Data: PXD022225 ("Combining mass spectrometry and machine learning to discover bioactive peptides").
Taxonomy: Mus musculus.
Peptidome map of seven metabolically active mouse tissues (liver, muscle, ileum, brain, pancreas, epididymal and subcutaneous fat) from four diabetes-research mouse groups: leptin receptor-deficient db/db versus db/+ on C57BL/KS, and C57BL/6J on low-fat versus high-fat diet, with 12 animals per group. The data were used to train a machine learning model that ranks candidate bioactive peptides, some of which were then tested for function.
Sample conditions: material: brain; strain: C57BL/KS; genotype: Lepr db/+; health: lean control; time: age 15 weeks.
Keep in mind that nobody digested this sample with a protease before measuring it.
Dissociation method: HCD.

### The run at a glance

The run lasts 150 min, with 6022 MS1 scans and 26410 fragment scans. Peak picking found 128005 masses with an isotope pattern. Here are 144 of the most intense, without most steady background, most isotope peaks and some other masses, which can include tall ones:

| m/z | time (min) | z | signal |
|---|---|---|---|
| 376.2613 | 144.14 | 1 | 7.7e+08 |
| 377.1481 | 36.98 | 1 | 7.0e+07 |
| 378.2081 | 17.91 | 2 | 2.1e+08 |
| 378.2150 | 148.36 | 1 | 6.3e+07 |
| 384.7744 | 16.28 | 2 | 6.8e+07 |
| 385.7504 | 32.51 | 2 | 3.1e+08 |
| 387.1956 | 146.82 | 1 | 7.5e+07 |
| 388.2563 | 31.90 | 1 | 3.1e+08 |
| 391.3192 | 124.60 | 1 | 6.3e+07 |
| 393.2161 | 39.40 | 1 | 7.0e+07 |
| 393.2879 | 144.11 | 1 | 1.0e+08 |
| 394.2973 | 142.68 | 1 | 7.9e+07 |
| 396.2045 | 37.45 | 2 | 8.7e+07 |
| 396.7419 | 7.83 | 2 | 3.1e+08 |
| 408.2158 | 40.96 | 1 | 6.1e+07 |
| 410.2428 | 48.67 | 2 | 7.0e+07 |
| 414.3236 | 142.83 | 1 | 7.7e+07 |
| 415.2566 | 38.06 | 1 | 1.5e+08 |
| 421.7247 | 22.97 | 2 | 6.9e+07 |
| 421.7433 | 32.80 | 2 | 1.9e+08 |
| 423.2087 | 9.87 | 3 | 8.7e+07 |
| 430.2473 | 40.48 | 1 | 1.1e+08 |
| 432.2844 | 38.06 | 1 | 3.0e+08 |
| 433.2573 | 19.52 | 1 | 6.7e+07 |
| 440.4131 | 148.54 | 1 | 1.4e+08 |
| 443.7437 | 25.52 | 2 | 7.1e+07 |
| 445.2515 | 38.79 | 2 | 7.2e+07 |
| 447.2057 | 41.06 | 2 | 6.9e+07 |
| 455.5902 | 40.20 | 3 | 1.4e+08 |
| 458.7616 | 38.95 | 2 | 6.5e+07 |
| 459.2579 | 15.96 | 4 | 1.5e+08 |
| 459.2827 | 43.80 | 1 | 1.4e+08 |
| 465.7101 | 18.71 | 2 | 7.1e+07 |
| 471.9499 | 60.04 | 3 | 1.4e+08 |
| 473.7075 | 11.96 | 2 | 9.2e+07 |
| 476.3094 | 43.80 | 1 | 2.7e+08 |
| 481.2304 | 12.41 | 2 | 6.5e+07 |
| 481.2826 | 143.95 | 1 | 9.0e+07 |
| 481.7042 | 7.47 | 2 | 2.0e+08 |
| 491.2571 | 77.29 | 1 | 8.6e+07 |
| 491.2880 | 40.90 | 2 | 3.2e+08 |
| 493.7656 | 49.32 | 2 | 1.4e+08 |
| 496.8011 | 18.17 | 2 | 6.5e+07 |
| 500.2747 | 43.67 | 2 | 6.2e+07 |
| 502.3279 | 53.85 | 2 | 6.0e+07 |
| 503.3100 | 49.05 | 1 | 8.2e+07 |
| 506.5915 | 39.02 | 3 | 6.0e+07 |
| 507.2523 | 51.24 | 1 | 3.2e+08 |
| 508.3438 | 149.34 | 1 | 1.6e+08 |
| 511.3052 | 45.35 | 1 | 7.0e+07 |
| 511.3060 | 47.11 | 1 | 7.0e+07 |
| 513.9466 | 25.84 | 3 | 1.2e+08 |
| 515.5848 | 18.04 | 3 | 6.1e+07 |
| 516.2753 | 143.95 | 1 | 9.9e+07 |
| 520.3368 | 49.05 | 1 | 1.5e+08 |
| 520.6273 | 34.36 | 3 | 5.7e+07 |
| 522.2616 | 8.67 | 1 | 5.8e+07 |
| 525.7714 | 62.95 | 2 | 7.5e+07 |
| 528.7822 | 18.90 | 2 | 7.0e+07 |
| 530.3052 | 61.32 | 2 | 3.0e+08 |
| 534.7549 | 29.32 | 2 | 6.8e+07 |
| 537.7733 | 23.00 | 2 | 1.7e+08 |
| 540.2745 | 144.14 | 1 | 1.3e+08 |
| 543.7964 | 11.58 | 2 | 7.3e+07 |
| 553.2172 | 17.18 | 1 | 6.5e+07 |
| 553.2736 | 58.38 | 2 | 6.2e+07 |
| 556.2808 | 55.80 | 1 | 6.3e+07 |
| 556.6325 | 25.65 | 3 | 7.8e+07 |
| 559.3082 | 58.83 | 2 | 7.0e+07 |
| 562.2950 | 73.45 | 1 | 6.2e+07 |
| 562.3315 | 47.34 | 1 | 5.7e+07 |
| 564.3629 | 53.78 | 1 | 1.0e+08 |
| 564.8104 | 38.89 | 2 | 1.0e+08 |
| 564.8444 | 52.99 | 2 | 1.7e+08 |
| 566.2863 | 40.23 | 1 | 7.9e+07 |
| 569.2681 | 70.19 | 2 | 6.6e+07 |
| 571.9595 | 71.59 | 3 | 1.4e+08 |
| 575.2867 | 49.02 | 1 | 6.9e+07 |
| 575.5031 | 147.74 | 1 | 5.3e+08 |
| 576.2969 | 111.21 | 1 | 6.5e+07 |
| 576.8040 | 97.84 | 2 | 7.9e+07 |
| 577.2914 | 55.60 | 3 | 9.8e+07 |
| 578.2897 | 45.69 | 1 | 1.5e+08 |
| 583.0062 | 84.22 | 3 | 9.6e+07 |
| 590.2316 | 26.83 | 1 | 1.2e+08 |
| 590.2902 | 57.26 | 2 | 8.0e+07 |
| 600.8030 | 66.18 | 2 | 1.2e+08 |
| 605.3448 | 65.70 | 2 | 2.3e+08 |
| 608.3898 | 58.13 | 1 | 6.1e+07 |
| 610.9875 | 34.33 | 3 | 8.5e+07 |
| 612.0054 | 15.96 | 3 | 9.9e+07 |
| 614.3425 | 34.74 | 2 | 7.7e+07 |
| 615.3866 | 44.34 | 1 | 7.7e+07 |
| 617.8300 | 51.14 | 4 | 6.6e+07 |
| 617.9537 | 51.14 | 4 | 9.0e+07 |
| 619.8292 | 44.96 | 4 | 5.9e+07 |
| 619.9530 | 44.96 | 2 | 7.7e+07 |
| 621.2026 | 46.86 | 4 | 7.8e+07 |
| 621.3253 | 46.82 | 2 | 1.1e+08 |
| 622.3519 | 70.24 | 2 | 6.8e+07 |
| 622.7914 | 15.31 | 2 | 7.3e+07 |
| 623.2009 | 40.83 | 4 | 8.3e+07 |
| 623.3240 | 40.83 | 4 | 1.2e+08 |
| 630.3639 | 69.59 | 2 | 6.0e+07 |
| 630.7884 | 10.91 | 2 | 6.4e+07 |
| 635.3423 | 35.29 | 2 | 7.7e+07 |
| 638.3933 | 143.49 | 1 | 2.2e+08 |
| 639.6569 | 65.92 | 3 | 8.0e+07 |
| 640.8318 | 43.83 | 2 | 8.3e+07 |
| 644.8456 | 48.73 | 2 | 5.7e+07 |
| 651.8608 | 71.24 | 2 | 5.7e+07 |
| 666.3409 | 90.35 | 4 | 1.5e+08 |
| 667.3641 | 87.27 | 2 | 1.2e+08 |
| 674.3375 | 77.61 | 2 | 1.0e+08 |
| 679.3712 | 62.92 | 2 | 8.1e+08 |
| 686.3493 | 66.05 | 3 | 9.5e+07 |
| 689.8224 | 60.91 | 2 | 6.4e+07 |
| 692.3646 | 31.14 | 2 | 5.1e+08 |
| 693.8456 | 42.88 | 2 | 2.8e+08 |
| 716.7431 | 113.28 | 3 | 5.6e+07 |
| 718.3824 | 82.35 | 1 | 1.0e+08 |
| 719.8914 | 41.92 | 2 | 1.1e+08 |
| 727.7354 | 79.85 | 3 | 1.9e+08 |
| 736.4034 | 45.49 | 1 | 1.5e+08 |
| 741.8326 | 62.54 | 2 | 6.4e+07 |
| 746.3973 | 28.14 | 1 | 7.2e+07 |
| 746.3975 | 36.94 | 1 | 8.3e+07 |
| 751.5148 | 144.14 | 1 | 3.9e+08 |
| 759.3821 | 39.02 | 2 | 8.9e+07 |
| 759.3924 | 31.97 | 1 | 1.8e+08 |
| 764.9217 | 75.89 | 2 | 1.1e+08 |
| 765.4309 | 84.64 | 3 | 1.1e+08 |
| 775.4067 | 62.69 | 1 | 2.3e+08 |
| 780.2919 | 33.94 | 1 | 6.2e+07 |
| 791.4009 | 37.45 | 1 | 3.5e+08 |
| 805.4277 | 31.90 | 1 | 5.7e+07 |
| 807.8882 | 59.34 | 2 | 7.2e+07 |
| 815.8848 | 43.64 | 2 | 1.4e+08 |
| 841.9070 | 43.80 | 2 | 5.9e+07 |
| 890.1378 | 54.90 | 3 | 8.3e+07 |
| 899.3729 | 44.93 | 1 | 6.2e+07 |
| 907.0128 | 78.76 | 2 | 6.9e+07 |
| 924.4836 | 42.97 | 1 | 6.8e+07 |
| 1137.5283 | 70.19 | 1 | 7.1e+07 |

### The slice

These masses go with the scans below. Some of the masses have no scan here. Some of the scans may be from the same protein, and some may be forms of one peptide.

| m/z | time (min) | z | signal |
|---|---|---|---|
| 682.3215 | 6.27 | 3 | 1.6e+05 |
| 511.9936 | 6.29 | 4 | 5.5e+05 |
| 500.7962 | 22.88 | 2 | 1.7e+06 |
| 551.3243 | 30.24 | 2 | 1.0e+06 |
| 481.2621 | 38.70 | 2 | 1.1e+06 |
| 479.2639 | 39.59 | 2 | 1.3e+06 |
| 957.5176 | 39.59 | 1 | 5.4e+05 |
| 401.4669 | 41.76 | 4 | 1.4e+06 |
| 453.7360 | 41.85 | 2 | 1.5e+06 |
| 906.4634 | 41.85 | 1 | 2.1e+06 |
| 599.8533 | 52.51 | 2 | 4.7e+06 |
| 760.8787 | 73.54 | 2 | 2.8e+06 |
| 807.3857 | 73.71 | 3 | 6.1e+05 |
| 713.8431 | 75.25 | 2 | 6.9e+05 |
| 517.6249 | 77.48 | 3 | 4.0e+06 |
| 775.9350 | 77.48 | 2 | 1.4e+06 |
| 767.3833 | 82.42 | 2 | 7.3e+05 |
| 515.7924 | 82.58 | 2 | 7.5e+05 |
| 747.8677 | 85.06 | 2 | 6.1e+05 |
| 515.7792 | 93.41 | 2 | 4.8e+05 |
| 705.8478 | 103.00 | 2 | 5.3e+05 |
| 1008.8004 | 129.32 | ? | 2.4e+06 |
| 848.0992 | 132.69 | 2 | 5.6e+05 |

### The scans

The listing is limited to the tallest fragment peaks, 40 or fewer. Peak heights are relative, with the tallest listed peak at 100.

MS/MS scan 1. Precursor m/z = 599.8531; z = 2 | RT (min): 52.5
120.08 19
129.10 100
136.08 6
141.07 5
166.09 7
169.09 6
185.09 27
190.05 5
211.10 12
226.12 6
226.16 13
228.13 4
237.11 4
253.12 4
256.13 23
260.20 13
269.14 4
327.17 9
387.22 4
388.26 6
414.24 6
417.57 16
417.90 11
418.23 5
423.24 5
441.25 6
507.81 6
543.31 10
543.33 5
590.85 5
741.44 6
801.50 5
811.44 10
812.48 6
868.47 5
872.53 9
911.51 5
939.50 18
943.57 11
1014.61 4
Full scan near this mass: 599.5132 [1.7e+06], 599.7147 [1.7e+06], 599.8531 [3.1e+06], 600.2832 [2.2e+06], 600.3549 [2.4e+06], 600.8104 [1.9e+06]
Matched peaks:
m/z 260.20: y2 +KL
m/z 388.26: y4 +GA
m/z 801.50: y8
m/z 872.53: y9 +A
m/z 943.57: y10 +A
m/z 1014.61: y11 +A
m/z 507.81: y11^2
m/z 543.33: y12^2 +A
m/z 185.09: b2 +[+42.0106]-AA
m/z 256.13: b3 +A
m/z 327.17: b4 +A
m/z 811.44: b9
m/z 868.47: b10 +G
m/z 939.50: b11 +A
m/z 228.13: a3
m/z 911.51: a11
m/z 590.85: precursor-H2O^2
Candidate: [+42.0106]-AAAAASRAVGAKL
Estimated confidence: 99%
Lower-ranked matches: none close
Source protein: NADH dehydrogenase [ubiquinone] 1 alpha subcomplex subunit 2 (Ndufa2, Q9CQ75)

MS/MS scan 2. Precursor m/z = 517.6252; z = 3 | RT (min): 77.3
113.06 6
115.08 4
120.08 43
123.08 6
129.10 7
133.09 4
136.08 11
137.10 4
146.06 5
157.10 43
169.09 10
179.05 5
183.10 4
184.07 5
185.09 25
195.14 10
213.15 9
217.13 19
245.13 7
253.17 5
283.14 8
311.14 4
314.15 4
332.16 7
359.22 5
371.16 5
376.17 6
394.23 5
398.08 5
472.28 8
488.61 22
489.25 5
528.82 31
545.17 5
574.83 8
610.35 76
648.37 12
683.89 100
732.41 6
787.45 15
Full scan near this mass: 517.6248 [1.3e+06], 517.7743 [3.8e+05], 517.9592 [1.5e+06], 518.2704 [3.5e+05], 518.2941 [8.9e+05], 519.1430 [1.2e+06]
Matched peaks:
m/z 787.45: y7
m/z 394.23: y7^2
m/z 472.28: y8^2 +R
m/z 528.82: y9^2 +L
m/z 610.35: y10^2 +Y
m/z 683.89: y11^2 +F
m/z 732.41: y12^2 +P
m/z 488.61: y12^3
m/z 185.09: b2 +SP
m/z 332.16: b3 +F
m/z 314.15: b3-H2O
m/z 157.10: a2
m/z 217.13: internal-PF-CO
m/z 245.13: internal-PF
m/z 283.14: internal-FY-CO
m/z 311.14: internal-FY
m/z 120.08: imm(F)
m/z 136.08: imm(Y)
Candidate: SPFYLRPPSFLRA
Estimated confidence: 99%
Lower-ranked matches: none close
Source protein: Alpha-crystallin B chain (Cryab, P23927)

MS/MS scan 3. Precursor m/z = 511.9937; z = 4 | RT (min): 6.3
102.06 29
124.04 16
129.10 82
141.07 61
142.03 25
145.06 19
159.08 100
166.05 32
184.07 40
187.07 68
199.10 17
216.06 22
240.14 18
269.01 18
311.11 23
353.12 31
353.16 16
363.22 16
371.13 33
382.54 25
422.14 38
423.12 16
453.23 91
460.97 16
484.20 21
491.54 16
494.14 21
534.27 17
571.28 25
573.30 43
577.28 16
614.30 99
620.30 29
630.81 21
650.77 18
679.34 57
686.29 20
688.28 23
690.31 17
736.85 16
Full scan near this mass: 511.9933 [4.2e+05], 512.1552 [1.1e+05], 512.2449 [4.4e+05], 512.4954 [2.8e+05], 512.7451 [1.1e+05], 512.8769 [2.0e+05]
Matched peaks:
m/z 690.31: y5
m/z 573.30: y9^2
m/z 382.54: y9^3
m/z 630.81: y10^2 +D
m/z 679.34: y11^2 +P
m/z 453.23: y11^3
m/z 736.85: y12^2 +D
m/z 534.27: y13^3 +K
m/z 577.28: y14^3 +E
m/z 620.30: y15^3 +E
m/z 187.07: b2 +GE
m/z 688.28: b6
m/z 159.08: a2
m/z 102.06: imm(E)
Candidate: GEEEKDPDAQKKEEERQ
Estimated confidence: 99%
Lower-ranked matches: none close
Source protein: Complexin-2 (Cplx2, P84086)

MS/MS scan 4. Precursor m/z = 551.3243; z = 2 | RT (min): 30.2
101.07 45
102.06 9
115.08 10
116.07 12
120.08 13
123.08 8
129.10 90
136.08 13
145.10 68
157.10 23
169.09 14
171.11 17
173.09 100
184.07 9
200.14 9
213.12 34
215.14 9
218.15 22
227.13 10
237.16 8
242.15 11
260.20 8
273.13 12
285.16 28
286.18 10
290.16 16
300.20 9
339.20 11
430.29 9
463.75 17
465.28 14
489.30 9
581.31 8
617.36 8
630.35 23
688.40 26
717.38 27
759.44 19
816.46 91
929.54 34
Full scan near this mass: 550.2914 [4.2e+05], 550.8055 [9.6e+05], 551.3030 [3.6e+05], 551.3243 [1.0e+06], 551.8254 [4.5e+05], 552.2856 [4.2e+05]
Matched peaks:
m/z 218.15: y2 +KA
m/z 489.30: y5 +ATV
m/z 617.36: y6 +Q
m/z 688.40: y7 +A
m/z 759.44: y8 +A
m/z 816.46: y9 +G
m/z 929.54: y10 +L
m/z 465.28: y10^2
m/z 173.09: b2 +TA
m/z 286.18: b3 +L
m/z 200.14: y2-H2O
m/z 145.10: a2
m/z 171.11: internal-LG
m/z 242.15: internal-ALG
m/z 101.07: imm(Q)
Candidate: TALGAAQATVKA
Estimated confidence: 90%
Lower-ranked matches: none close
Source protein: Prefoldin subunit 5 (Pfdn5, Q9WU28)

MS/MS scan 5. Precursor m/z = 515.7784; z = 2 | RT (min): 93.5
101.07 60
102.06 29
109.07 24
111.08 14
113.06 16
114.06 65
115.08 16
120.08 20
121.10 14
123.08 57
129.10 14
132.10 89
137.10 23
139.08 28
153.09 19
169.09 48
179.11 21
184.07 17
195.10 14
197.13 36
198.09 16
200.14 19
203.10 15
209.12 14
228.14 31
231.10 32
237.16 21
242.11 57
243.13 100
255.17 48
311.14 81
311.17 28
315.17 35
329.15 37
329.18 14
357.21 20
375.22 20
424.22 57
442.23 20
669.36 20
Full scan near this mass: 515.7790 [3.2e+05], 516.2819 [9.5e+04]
Matched peaks:
m/z 132.10: y1 +L
m/z 114.06: b1 +[+42.0106]-A
m/z 242.11: b2 +Q
m/z 329.15: b3 +S
m/z 442.23: b4 +I
m/z 669.36: b6 +NI
m/z 243.13: y2-H2O
m/z 311.14: b3-H2O
m/z 424.22: b4-H2O
m/z 200.14: internal-IN-CO
m/z 203.10: internal-TE-CO
m/z 228.14: internal-IN
m/z 231.10: internal-TE
m/z 311.17: internal-QSI-H2O
m/z 315.17: internal-SIN
m/z 329.18: internal-QSI
m/z 101.07: imm(Q)
m/z 102.06: imm(E)
Candidate: [+42.0106]-AQSINITEL
Estimated confidence: 99%
Lower-ranked matches: none close
Source protein: Prefoldin subunit 5 (Pfdn5, Q9WU28)

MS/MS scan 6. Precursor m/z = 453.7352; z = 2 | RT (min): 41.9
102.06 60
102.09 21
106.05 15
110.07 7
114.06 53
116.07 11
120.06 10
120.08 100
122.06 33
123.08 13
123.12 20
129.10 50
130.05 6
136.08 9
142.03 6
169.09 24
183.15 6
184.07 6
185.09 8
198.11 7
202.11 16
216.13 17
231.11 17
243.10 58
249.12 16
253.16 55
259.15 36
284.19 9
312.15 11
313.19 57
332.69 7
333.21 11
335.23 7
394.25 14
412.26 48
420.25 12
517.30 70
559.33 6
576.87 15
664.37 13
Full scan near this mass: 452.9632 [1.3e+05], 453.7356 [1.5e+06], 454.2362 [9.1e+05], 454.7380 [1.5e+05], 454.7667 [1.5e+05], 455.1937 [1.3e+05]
Matched peaks:
m/z 106.05: y1 +S
m/z 333.21: y3 +KV
m/z 420.25: y4 +S
m/z 517.30: y5 +P
m/z 259.15: y5^2
m/z 664.37: y6 +F
m/z 332.69: y6^2
m/z 114.06: b1 +[+42.0106]-A
m/z 243.10: b2 +E
m/z 313.19: internal-PSK
m/z 412.26: internal-PSKV
m/z 102.06: imm(E)
m/z 120.08: imm(F)
Candidate: [+42.0106]-AEFPSKVS
Estimated confidence: 99%
Lower-ranked matches: none close
Source protein: Plasmolipin (Pllp, Q9DCU2)

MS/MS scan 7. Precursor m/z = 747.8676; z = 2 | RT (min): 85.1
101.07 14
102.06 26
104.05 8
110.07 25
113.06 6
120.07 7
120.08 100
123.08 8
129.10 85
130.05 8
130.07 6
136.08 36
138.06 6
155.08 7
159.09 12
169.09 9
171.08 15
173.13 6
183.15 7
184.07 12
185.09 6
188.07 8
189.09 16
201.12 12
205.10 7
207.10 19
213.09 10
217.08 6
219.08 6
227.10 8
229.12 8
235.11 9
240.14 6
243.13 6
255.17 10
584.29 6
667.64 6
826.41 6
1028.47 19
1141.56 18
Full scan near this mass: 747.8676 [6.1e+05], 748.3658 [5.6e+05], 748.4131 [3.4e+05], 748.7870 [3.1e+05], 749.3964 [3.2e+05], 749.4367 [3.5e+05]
Matched peaks:
m/z 120.07: y1 +T
m/z 207.10: y2 +S
m/z 205.10: b2 +FG
m/z 584.29: b5 +EHL
m/z 826.41: b7 +LE
m/z 1028.47: b9 +SD
m/z 1141.56: b10 +L
m/z 102.06: y1-H2O
m/z 189.09: y2-H2O
m/z 201.12: internal-DL-CO
m/z 217.08: internal-ES
m/z 229.12: internal-DL
m/z 235.11: internal-FS
m/z 243.13: internal-LE
m/z 110.07: imm(H)
m/z 120.08: imm(F)
Candidate: FGEHLLESDLFST
Estimated confidence: 99%
Lower-ranked matches: none close
Source protein: Alpha-crystallin B chain (Cryab, P23927)

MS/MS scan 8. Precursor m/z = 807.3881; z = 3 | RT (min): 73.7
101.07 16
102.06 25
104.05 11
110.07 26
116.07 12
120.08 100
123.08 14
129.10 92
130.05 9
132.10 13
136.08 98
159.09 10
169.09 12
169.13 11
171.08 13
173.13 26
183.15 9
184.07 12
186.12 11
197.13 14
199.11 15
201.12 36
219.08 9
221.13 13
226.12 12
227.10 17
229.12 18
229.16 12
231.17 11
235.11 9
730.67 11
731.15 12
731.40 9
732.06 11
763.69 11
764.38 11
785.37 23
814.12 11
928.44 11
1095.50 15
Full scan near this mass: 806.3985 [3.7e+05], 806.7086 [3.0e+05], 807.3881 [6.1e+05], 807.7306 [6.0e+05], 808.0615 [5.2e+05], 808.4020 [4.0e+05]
Matched peaks:
m/z 132.10: y1 +L
m/z 231.17: y2 +V
m/z 928.44: b16^2
m/z 1095.50: b19^2 +YGN
m/z 101.07: imm(Q)
m/z 102.06: imm(E)
m/z 110.07: imm(H)
m/z 136.08: imm(Y)
Candidate: [+42.0106]-AASRDADEIHKDVQNYYGNVL
Estimated confidence: 60%
Lower-ranked matches: none close
Source protein: Arsenite methyltransferase (As3mt, Q91WU5), if the peptide is right

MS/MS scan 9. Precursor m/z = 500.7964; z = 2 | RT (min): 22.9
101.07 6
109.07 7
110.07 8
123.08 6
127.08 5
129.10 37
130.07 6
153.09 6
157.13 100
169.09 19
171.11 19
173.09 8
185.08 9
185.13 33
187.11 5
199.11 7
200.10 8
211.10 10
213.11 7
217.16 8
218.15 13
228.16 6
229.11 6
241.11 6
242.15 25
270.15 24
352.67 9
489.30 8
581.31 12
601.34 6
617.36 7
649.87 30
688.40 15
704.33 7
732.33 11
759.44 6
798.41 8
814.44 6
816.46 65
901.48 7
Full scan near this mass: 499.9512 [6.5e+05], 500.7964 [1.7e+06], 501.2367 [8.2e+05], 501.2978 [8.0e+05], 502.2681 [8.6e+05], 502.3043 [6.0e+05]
Compared with scan 4, the neutral mass is about 101.06 Da lighter. Shared peaks include that scan's y2, y5, y6, y7, y8 and y9.
Matched peaks:
m/z 218.15: y2 +KA
m/z 489.30: y5 +ATV
m/z 617.36: y6 +Q
m/z 688.40: y7 +A
m/z 759.44: y8 +A
m/z 816.46: y9 +G
m/z 185.13: b2 +AL
m/z 242.15: b3 +G
m/z 157.13: a2
m/z 171.11: internal-LG
m/z 173.09: internal-AT
m/z 200.10: internal-AQ
m/z 101.07: imm(Q)
Candidate: ALGAAQATVKA
Estimated confidence: 99%
Lower-ranked matches: none close
Source protein: Prefoldin subunit 5 (Pfdn5, Q9WU28)

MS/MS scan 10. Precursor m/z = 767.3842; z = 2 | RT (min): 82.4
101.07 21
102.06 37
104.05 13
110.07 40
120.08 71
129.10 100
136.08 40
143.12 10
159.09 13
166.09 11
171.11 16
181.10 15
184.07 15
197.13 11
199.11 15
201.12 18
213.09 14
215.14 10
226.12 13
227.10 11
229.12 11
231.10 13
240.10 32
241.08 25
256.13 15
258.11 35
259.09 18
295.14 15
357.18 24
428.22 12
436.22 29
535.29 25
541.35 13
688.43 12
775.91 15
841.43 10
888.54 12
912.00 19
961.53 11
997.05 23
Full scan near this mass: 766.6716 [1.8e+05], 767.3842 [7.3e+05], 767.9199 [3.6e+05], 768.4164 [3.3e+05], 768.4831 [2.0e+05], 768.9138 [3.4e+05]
Matched peaks:
m/z 688.43: y6
m/z 888.54: y8 +SI
m/z 259.09: b2 +EE
m/z 129.10: y1-H2O
m/z 241.08: b2-H2O
m/z 102.06: a1
m/z 231.10: a2
Candidate: EEEEESILDTVLK
Estimated confidence: 90%
Lower-ranked matches: none close
Source protein: Complexin-2 (Cplx2, P84086)

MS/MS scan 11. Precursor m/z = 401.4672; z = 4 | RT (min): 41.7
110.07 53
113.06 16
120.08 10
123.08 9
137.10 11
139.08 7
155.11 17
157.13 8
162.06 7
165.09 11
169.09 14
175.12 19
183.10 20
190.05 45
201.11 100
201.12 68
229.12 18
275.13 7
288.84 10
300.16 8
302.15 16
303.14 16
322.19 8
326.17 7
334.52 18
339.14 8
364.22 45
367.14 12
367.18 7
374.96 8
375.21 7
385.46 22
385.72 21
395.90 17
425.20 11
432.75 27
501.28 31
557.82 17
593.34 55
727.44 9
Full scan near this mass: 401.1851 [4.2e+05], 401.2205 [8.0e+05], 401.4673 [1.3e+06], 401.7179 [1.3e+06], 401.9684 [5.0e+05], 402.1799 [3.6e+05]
Matched peaks:
m/z 175.12: y1 +R
m/z 727.44: y5
m/z 364.22: y5^2
m/z 432.75: y6^2 +H
m/z 288.84: y6^3
m/z 501.28: y7^2 +H
m/z 334.52: y7^3
m/z 557.82: y8^2 +I
m/z 593.34: y9^2 +A
m/z 395.90: y9^3
m/z 190.05: b1 +[+42.0106]-M[+15.9949]
m/z 425.20: b4-CH4SO
m/z 162.06: a1
m/z 385.46: precursor-CH4SO^4
m/z 201.12: internal-DI-CO
m/z 229.12: internal-DI
m/z 275.13: internal-HH
m/z 300.16: internal-DIA
m/z 322.19: internal-AIH
m/z 110.07: imm(H)
m/z 385.72: precursor-CH4SO^4 M+1
Candidate: [+42.0106]-M[+15.9949]DIAIHHPWIRR
Estimated confidence: 99%
Lower-ranked matches: none close
Source protein: Alpha-crystallin B chain (Cryab, P23927)

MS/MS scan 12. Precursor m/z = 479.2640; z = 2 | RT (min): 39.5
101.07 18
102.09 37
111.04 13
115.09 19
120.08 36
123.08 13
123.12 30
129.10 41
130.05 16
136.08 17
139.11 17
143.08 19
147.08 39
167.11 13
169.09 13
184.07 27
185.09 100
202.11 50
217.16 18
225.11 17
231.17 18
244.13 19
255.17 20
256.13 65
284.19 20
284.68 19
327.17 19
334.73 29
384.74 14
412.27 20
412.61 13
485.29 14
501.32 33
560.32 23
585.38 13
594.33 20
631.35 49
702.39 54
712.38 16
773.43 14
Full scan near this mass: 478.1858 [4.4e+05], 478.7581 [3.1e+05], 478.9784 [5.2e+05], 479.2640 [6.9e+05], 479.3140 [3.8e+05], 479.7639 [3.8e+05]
Against scan 1, the neutral mass is about 241.18 Da lighter. The peaks in common include scan 1's b2, b3 and b4. Moved by the same mass: that scan's y4 to 147.08 (y2 here), y8 to 560.32 (y6 here), y9 to 631.35 (y7 here), y10 to 702.39 (y8 here), y11 to 773.43 (y9 here).
Matched peaks:
m/z 147.08: y2 +GA
m/z 560.32: y6
m/z 631.35: y7 +A
m/z 702.39: y8 +A
m/z 773.43: y9 +A
m/z 185.09: b2 +[+42.0106]-AA
m/z 256.13: b3 +A
m/z 327.17: b4 +A
m/z 712.38: b8
Candidate: [+42.0106]-AAAAASRAVGA
Estimated confidence: 99%
Lower-ranked matches: none close
Source protein: NADH dehydrogenase [ubiquinone] 1 alpha subcomplex subunit 2 (Ndufa2, Q9CQ75)

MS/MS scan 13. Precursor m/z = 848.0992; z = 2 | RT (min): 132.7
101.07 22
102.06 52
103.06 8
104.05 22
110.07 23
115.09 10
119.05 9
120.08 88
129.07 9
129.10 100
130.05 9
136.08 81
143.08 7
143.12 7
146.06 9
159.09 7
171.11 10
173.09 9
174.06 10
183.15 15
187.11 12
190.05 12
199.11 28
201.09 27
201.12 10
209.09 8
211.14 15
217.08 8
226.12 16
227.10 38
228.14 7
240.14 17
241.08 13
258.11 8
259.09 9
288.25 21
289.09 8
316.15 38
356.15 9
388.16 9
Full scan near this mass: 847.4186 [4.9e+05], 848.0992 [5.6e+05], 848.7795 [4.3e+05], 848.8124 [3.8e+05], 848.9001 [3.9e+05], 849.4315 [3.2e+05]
Matched peaks: none
Candidate: no reliable match

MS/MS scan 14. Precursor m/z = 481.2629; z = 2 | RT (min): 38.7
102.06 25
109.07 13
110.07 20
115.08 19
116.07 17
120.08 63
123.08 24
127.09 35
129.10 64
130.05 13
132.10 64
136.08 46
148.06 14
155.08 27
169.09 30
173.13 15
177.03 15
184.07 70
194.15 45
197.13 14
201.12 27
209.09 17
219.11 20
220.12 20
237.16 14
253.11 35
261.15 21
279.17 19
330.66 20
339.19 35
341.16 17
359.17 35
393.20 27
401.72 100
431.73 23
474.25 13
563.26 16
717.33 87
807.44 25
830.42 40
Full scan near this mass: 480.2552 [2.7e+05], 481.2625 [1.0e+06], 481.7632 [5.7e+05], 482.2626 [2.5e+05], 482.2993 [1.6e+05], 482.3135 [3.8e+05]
Matched peaks:
m/z 132.10: y1 +L
m/z 807.44: y6
m/z 155.08: b2 +GP
m/z 474.25: b4 +YR
m/z 717.33: b6 +QD
m/z 359.17: b6^2
m/z 830.42: b7 +L
m/z 127.09: a2
m/z 563.26: internal-YRQD
m/z 136.08: imm(Y)
Candidate: GPYRQDLL
Estimated confidence: 95%
Lower-ranked matches: none close
Source protein: Vinculin (Vcl, Q64727)

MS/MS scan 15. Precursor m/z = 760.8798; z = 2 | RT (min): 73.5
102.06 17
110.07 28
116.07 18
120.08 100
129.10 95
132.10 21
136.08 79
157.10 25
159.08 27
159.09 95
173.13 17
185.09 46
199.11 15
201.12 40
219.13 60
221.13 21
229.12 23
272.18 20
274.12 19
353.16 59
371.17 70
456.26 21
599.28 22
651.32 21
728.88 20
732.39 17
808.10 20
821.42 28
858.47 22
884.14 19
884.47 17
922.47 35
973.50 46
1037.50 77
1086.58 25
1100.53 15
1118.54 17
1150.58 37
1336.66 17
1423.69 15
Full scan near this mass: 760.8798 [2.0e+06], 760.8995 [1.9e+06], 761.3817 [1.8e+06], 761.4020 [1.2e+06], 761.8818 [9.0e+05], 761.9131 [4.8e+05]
Matched peaks:
m/z 132.10: y1 +L
m/z 651.32: y5
m/z 821.42: y7 +GL
m/z 922.47: y8 +T
m/z 1037.50: y9 +D
m/z 1150.58: y10 +I
m/z 1336.66: y11 +W
m/z 1423.69: y12 +S
m/z 185.09: b2 +PS
m/z 371.17: b3 +W
m/z 599.28: b5 +ID
m/z 858.47: y8-CH4SO
m/z 973.50: y9-CH4SO
m/z 1086.58: y10-CH4SO
m/z 353.16: b3-H2O
m/z 157.10: a2
m/z 728.88: precursor-CH4SO^2
m/z 159.08: internal-TG
m/z 173.13: internal-LS-CO
m/z 201.12: internal-LS
m/z 229.12: internal-ID
m/z 274.12: internal-SW
m/z 102.06: imm(E)
m/z 159.09: imm(W)
Candidate: PSWIDTGLSEM[+15.9949]RL
Estimated confidence: 99%
Lower-ranked matches: none close
Source protein: Alpha-crystallin B chain (Cryab, P23927)

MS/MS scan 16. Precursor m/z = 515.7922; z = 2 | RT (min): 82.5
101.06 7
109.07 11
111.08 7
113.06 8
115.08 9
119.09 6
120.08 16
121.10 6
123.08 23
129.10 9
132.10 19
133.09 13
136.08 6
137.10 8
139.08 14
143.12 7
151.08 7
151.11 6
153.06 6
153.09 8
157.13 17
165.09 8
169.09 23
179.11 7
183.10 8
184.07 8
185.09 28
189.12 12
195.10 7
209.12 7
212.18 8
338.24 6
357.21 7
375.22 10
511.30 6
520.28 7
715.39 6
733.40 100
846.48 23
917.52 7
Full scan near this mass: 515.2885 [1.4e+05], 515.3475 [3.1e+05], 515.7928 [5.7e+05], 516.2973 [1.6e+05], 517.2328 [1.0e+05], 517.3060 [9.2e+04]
Matched peaks:
m/z 132.10: y1 +L
m/z 189.12: y2 +G
m/z 520.28: y5 +PFS
m/z 733.40: y7 +GR
m/z 846.48: y8 +L
m/z 917.52: y9 +A
m/z 185.09: b2 +[+42.0106]-AA
m/z 511.30: b5 +LGR
m/z 715.39: y7-H2O
m/z 120.08: imm(F)
Candidate: [+42.0106]-AALGRPFSGL
Estimated confidence: 99%
Lower-ranked matches: none close
Source protein: Coiled-coil domain-containing protein 117 (Ccdc117, Q6PB51)

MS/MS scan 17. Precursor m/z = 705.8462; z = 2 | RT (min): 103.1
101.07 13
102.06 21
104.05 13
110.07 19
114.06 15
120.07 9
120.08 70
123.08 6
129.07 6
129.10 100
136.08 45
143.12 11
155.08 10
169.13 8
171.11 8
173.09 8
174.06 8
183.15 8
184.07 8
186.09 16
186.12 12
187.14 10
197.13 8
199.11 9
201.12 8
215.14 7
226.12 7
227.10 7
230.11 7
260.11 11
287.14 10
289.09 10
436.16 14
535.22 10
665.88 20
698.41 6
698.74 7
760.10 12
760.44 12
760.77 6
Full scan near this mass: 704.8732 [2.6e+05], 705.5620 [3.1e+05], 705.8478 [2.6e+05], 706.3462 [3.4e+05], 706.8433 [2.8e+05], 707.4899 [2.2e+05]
Matched peaks:
m/z 120.07: y1 +T
m/z 174.06: b1 +[+42.0106]-M
m/z 289.09: b2 +D
m/z 436.16: b3 +F
m/z 535.22: b4 +V
m/z 102.06: y1-H2O
m/z 173.09: y2-H2O
m/z 230.11: y3-H2O
m/z 287.14: y4-H2O
m/z 186.09: internal-GGA
m/z 101.07: imm(Q)
m/z 104.05: imm(M)
m/z 120.08: imm(F)
Candidate: [+42.0106]-MDFVMKQALGGAT
Estimated confidence: 90%
Lower-ranked matches: none close
Source protein: Complexin-2 (Cplx2, P84086)

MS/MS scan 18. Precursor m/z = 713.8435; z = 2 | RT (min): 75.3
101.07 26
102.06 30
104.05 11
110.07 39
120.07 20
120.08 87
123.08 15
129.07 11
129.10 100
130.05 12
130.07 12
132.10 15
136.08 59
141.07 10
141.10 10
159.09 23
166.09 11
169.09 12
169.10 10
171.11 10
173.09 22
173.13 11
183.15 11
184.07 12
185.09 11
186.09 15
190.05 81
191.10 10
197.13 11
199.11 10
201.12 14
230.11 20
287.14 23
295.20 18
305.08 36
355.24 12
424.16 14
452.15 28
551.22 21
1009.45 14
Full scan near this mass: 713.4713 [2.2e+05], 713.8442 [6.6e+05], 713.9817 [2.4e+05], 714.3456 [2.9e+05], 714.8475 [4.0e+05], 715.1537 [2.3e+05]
Relative to scan 17, the neutral mass is about 15.99 Da heavier. Shared peaks include scan 17's y1. Shifted by that mass: that scan's b1 to 190.05, b2 to 305.08, b3 to 452.15, b4 to 551.22.
Matched peaks:
m/z 120.07: y1 +T
m/z 191.10: y2 +A
m/z 190.05: b1 +[+42.0106]-M[+15.9949]
m/z 305.08: b2 +D
m/z 452.15: b3 +F
m/z 551.22: b4 +V
m/z 1009.45: b8
m/z 102.06: y1-H2O
m/z 173.09: y2-H2O
m/z 230.11: y3-H2O
m/z 287.14: y4-H2O
m/z 424.16: a3
m/z 129.07: internal-GA
m/z 171.11: internal-LG
m/z 186.09: internal-GGA
m/z 101.07: imm(Q)
m/z 104.05: imm(M)
m/z 120.08: imm(F)
Candidate: [+42.0106]-M[+15.9949]DFVMKQALGGAT
Estimated confidence: 99%
Lower-ranked matches: none close
Source protein: Complexin-2 (Cplx2, P84086)

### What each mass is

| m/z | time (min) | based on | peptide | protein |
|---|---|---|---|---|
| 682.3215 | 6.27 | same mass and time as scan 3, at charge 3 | GEEEKDPDAQKKEEERQ | Cplx2 |
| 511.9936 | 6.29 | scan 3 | GEEEKDPDAQKKEEERQ | Cplx2 |
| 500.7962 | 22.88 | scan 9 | ALGAAQATVKA | Pfdn5 |
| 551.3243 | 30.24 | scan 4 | TALGAAQATVKA | Pfdn5 |
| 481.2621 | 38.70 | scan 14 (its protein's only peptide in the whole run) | GPYRQDLL | Vcl (rests on one peptide) |
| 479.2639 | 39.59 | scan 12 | [+42.0106]-AAAAASRAVGA | Ndufa2 |
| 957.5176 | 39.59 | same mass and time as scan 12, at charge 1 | [+42.0106]-AAAAASRAVGA | Ndufa2 |
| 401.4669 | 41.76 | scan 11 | [+42.0106]-M[+15.9949]DIAIHHPWIRR | Cryab |
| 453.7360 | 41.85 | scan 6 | [+42.0106]-AEFPSKVS | Pllp |
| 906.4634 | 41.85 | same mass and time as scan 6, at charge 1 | [+42.0106]-AEFPSKVS | Pllp |
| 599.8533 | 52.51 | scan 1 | [+42.0106]-AAAAASRAVGAKL | Ndufa2 |
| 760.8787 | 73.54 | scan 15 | PSWIDTGLSEM[+15.9949]RL | Cryab |
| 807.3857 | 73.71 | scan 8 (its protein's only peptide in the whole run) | [+42.0106]-AASRDADEIHKDVQNYYGNVL (uncertain) | As3mt, if the peptide is right (rests on one peptide) |
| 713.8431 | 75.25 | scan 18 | [+42.0106]-M[+15.9949]DFVMKQALGGAT | Cplx2 |
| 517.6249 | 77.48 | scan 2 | SPFYLRPPSFLRA | Cryab |
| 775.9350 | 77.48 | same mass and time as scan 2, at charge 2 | SPFYLRPPSFLRA | Cryab |
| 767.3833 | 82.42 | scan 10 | EEEEESILDTVLK | Cplx2 |
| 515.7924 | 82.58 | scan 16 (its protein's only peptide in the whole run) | [+42.0106]-AALGRPFSGL | Ccdc117 (rests on one peptide) |
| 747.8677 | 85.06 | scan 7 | FGEHLLESDLFST | Cryab |
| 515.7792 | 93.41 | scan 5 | [+42.0106]-AQSINITEL | Pfdn5 |
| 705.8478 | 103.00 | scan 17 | [+42.0106]-MDFVMKQALGGAT | Cplx2 |
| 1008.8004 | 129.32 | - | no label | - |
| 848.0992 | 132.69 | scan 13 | no label | - |

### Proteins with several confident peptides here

- Scans 1 and 12: 2 peptides of NADH dehydrogenase [ubiquinone] 1 alpha subcomplex subunit 2 (Ndufa2, Q9CQ75). These scans cover residues 2-14 of its 99 residues.
- Scans 2, 7, 11 and 15: 4 peptides of Alpha-crystallin B chain (Cryab, P23927). These scans cover residues 1-12, 28-40 and 45-70 of its 175 residues.
- Scans 3, 10, 17 and 18: 3 peptides of Complexin-2 (Cplx2, P84086). These scans cover residues 1-13, 22-38 and 110-122 of its 134 residues.
- Scans 4, 5 and 9: 3 peptides of Prefoldin subunit 5 (Pfdn5, Q9WU28). These scans cover residues 2-10 and 143-154 of its 154 residues.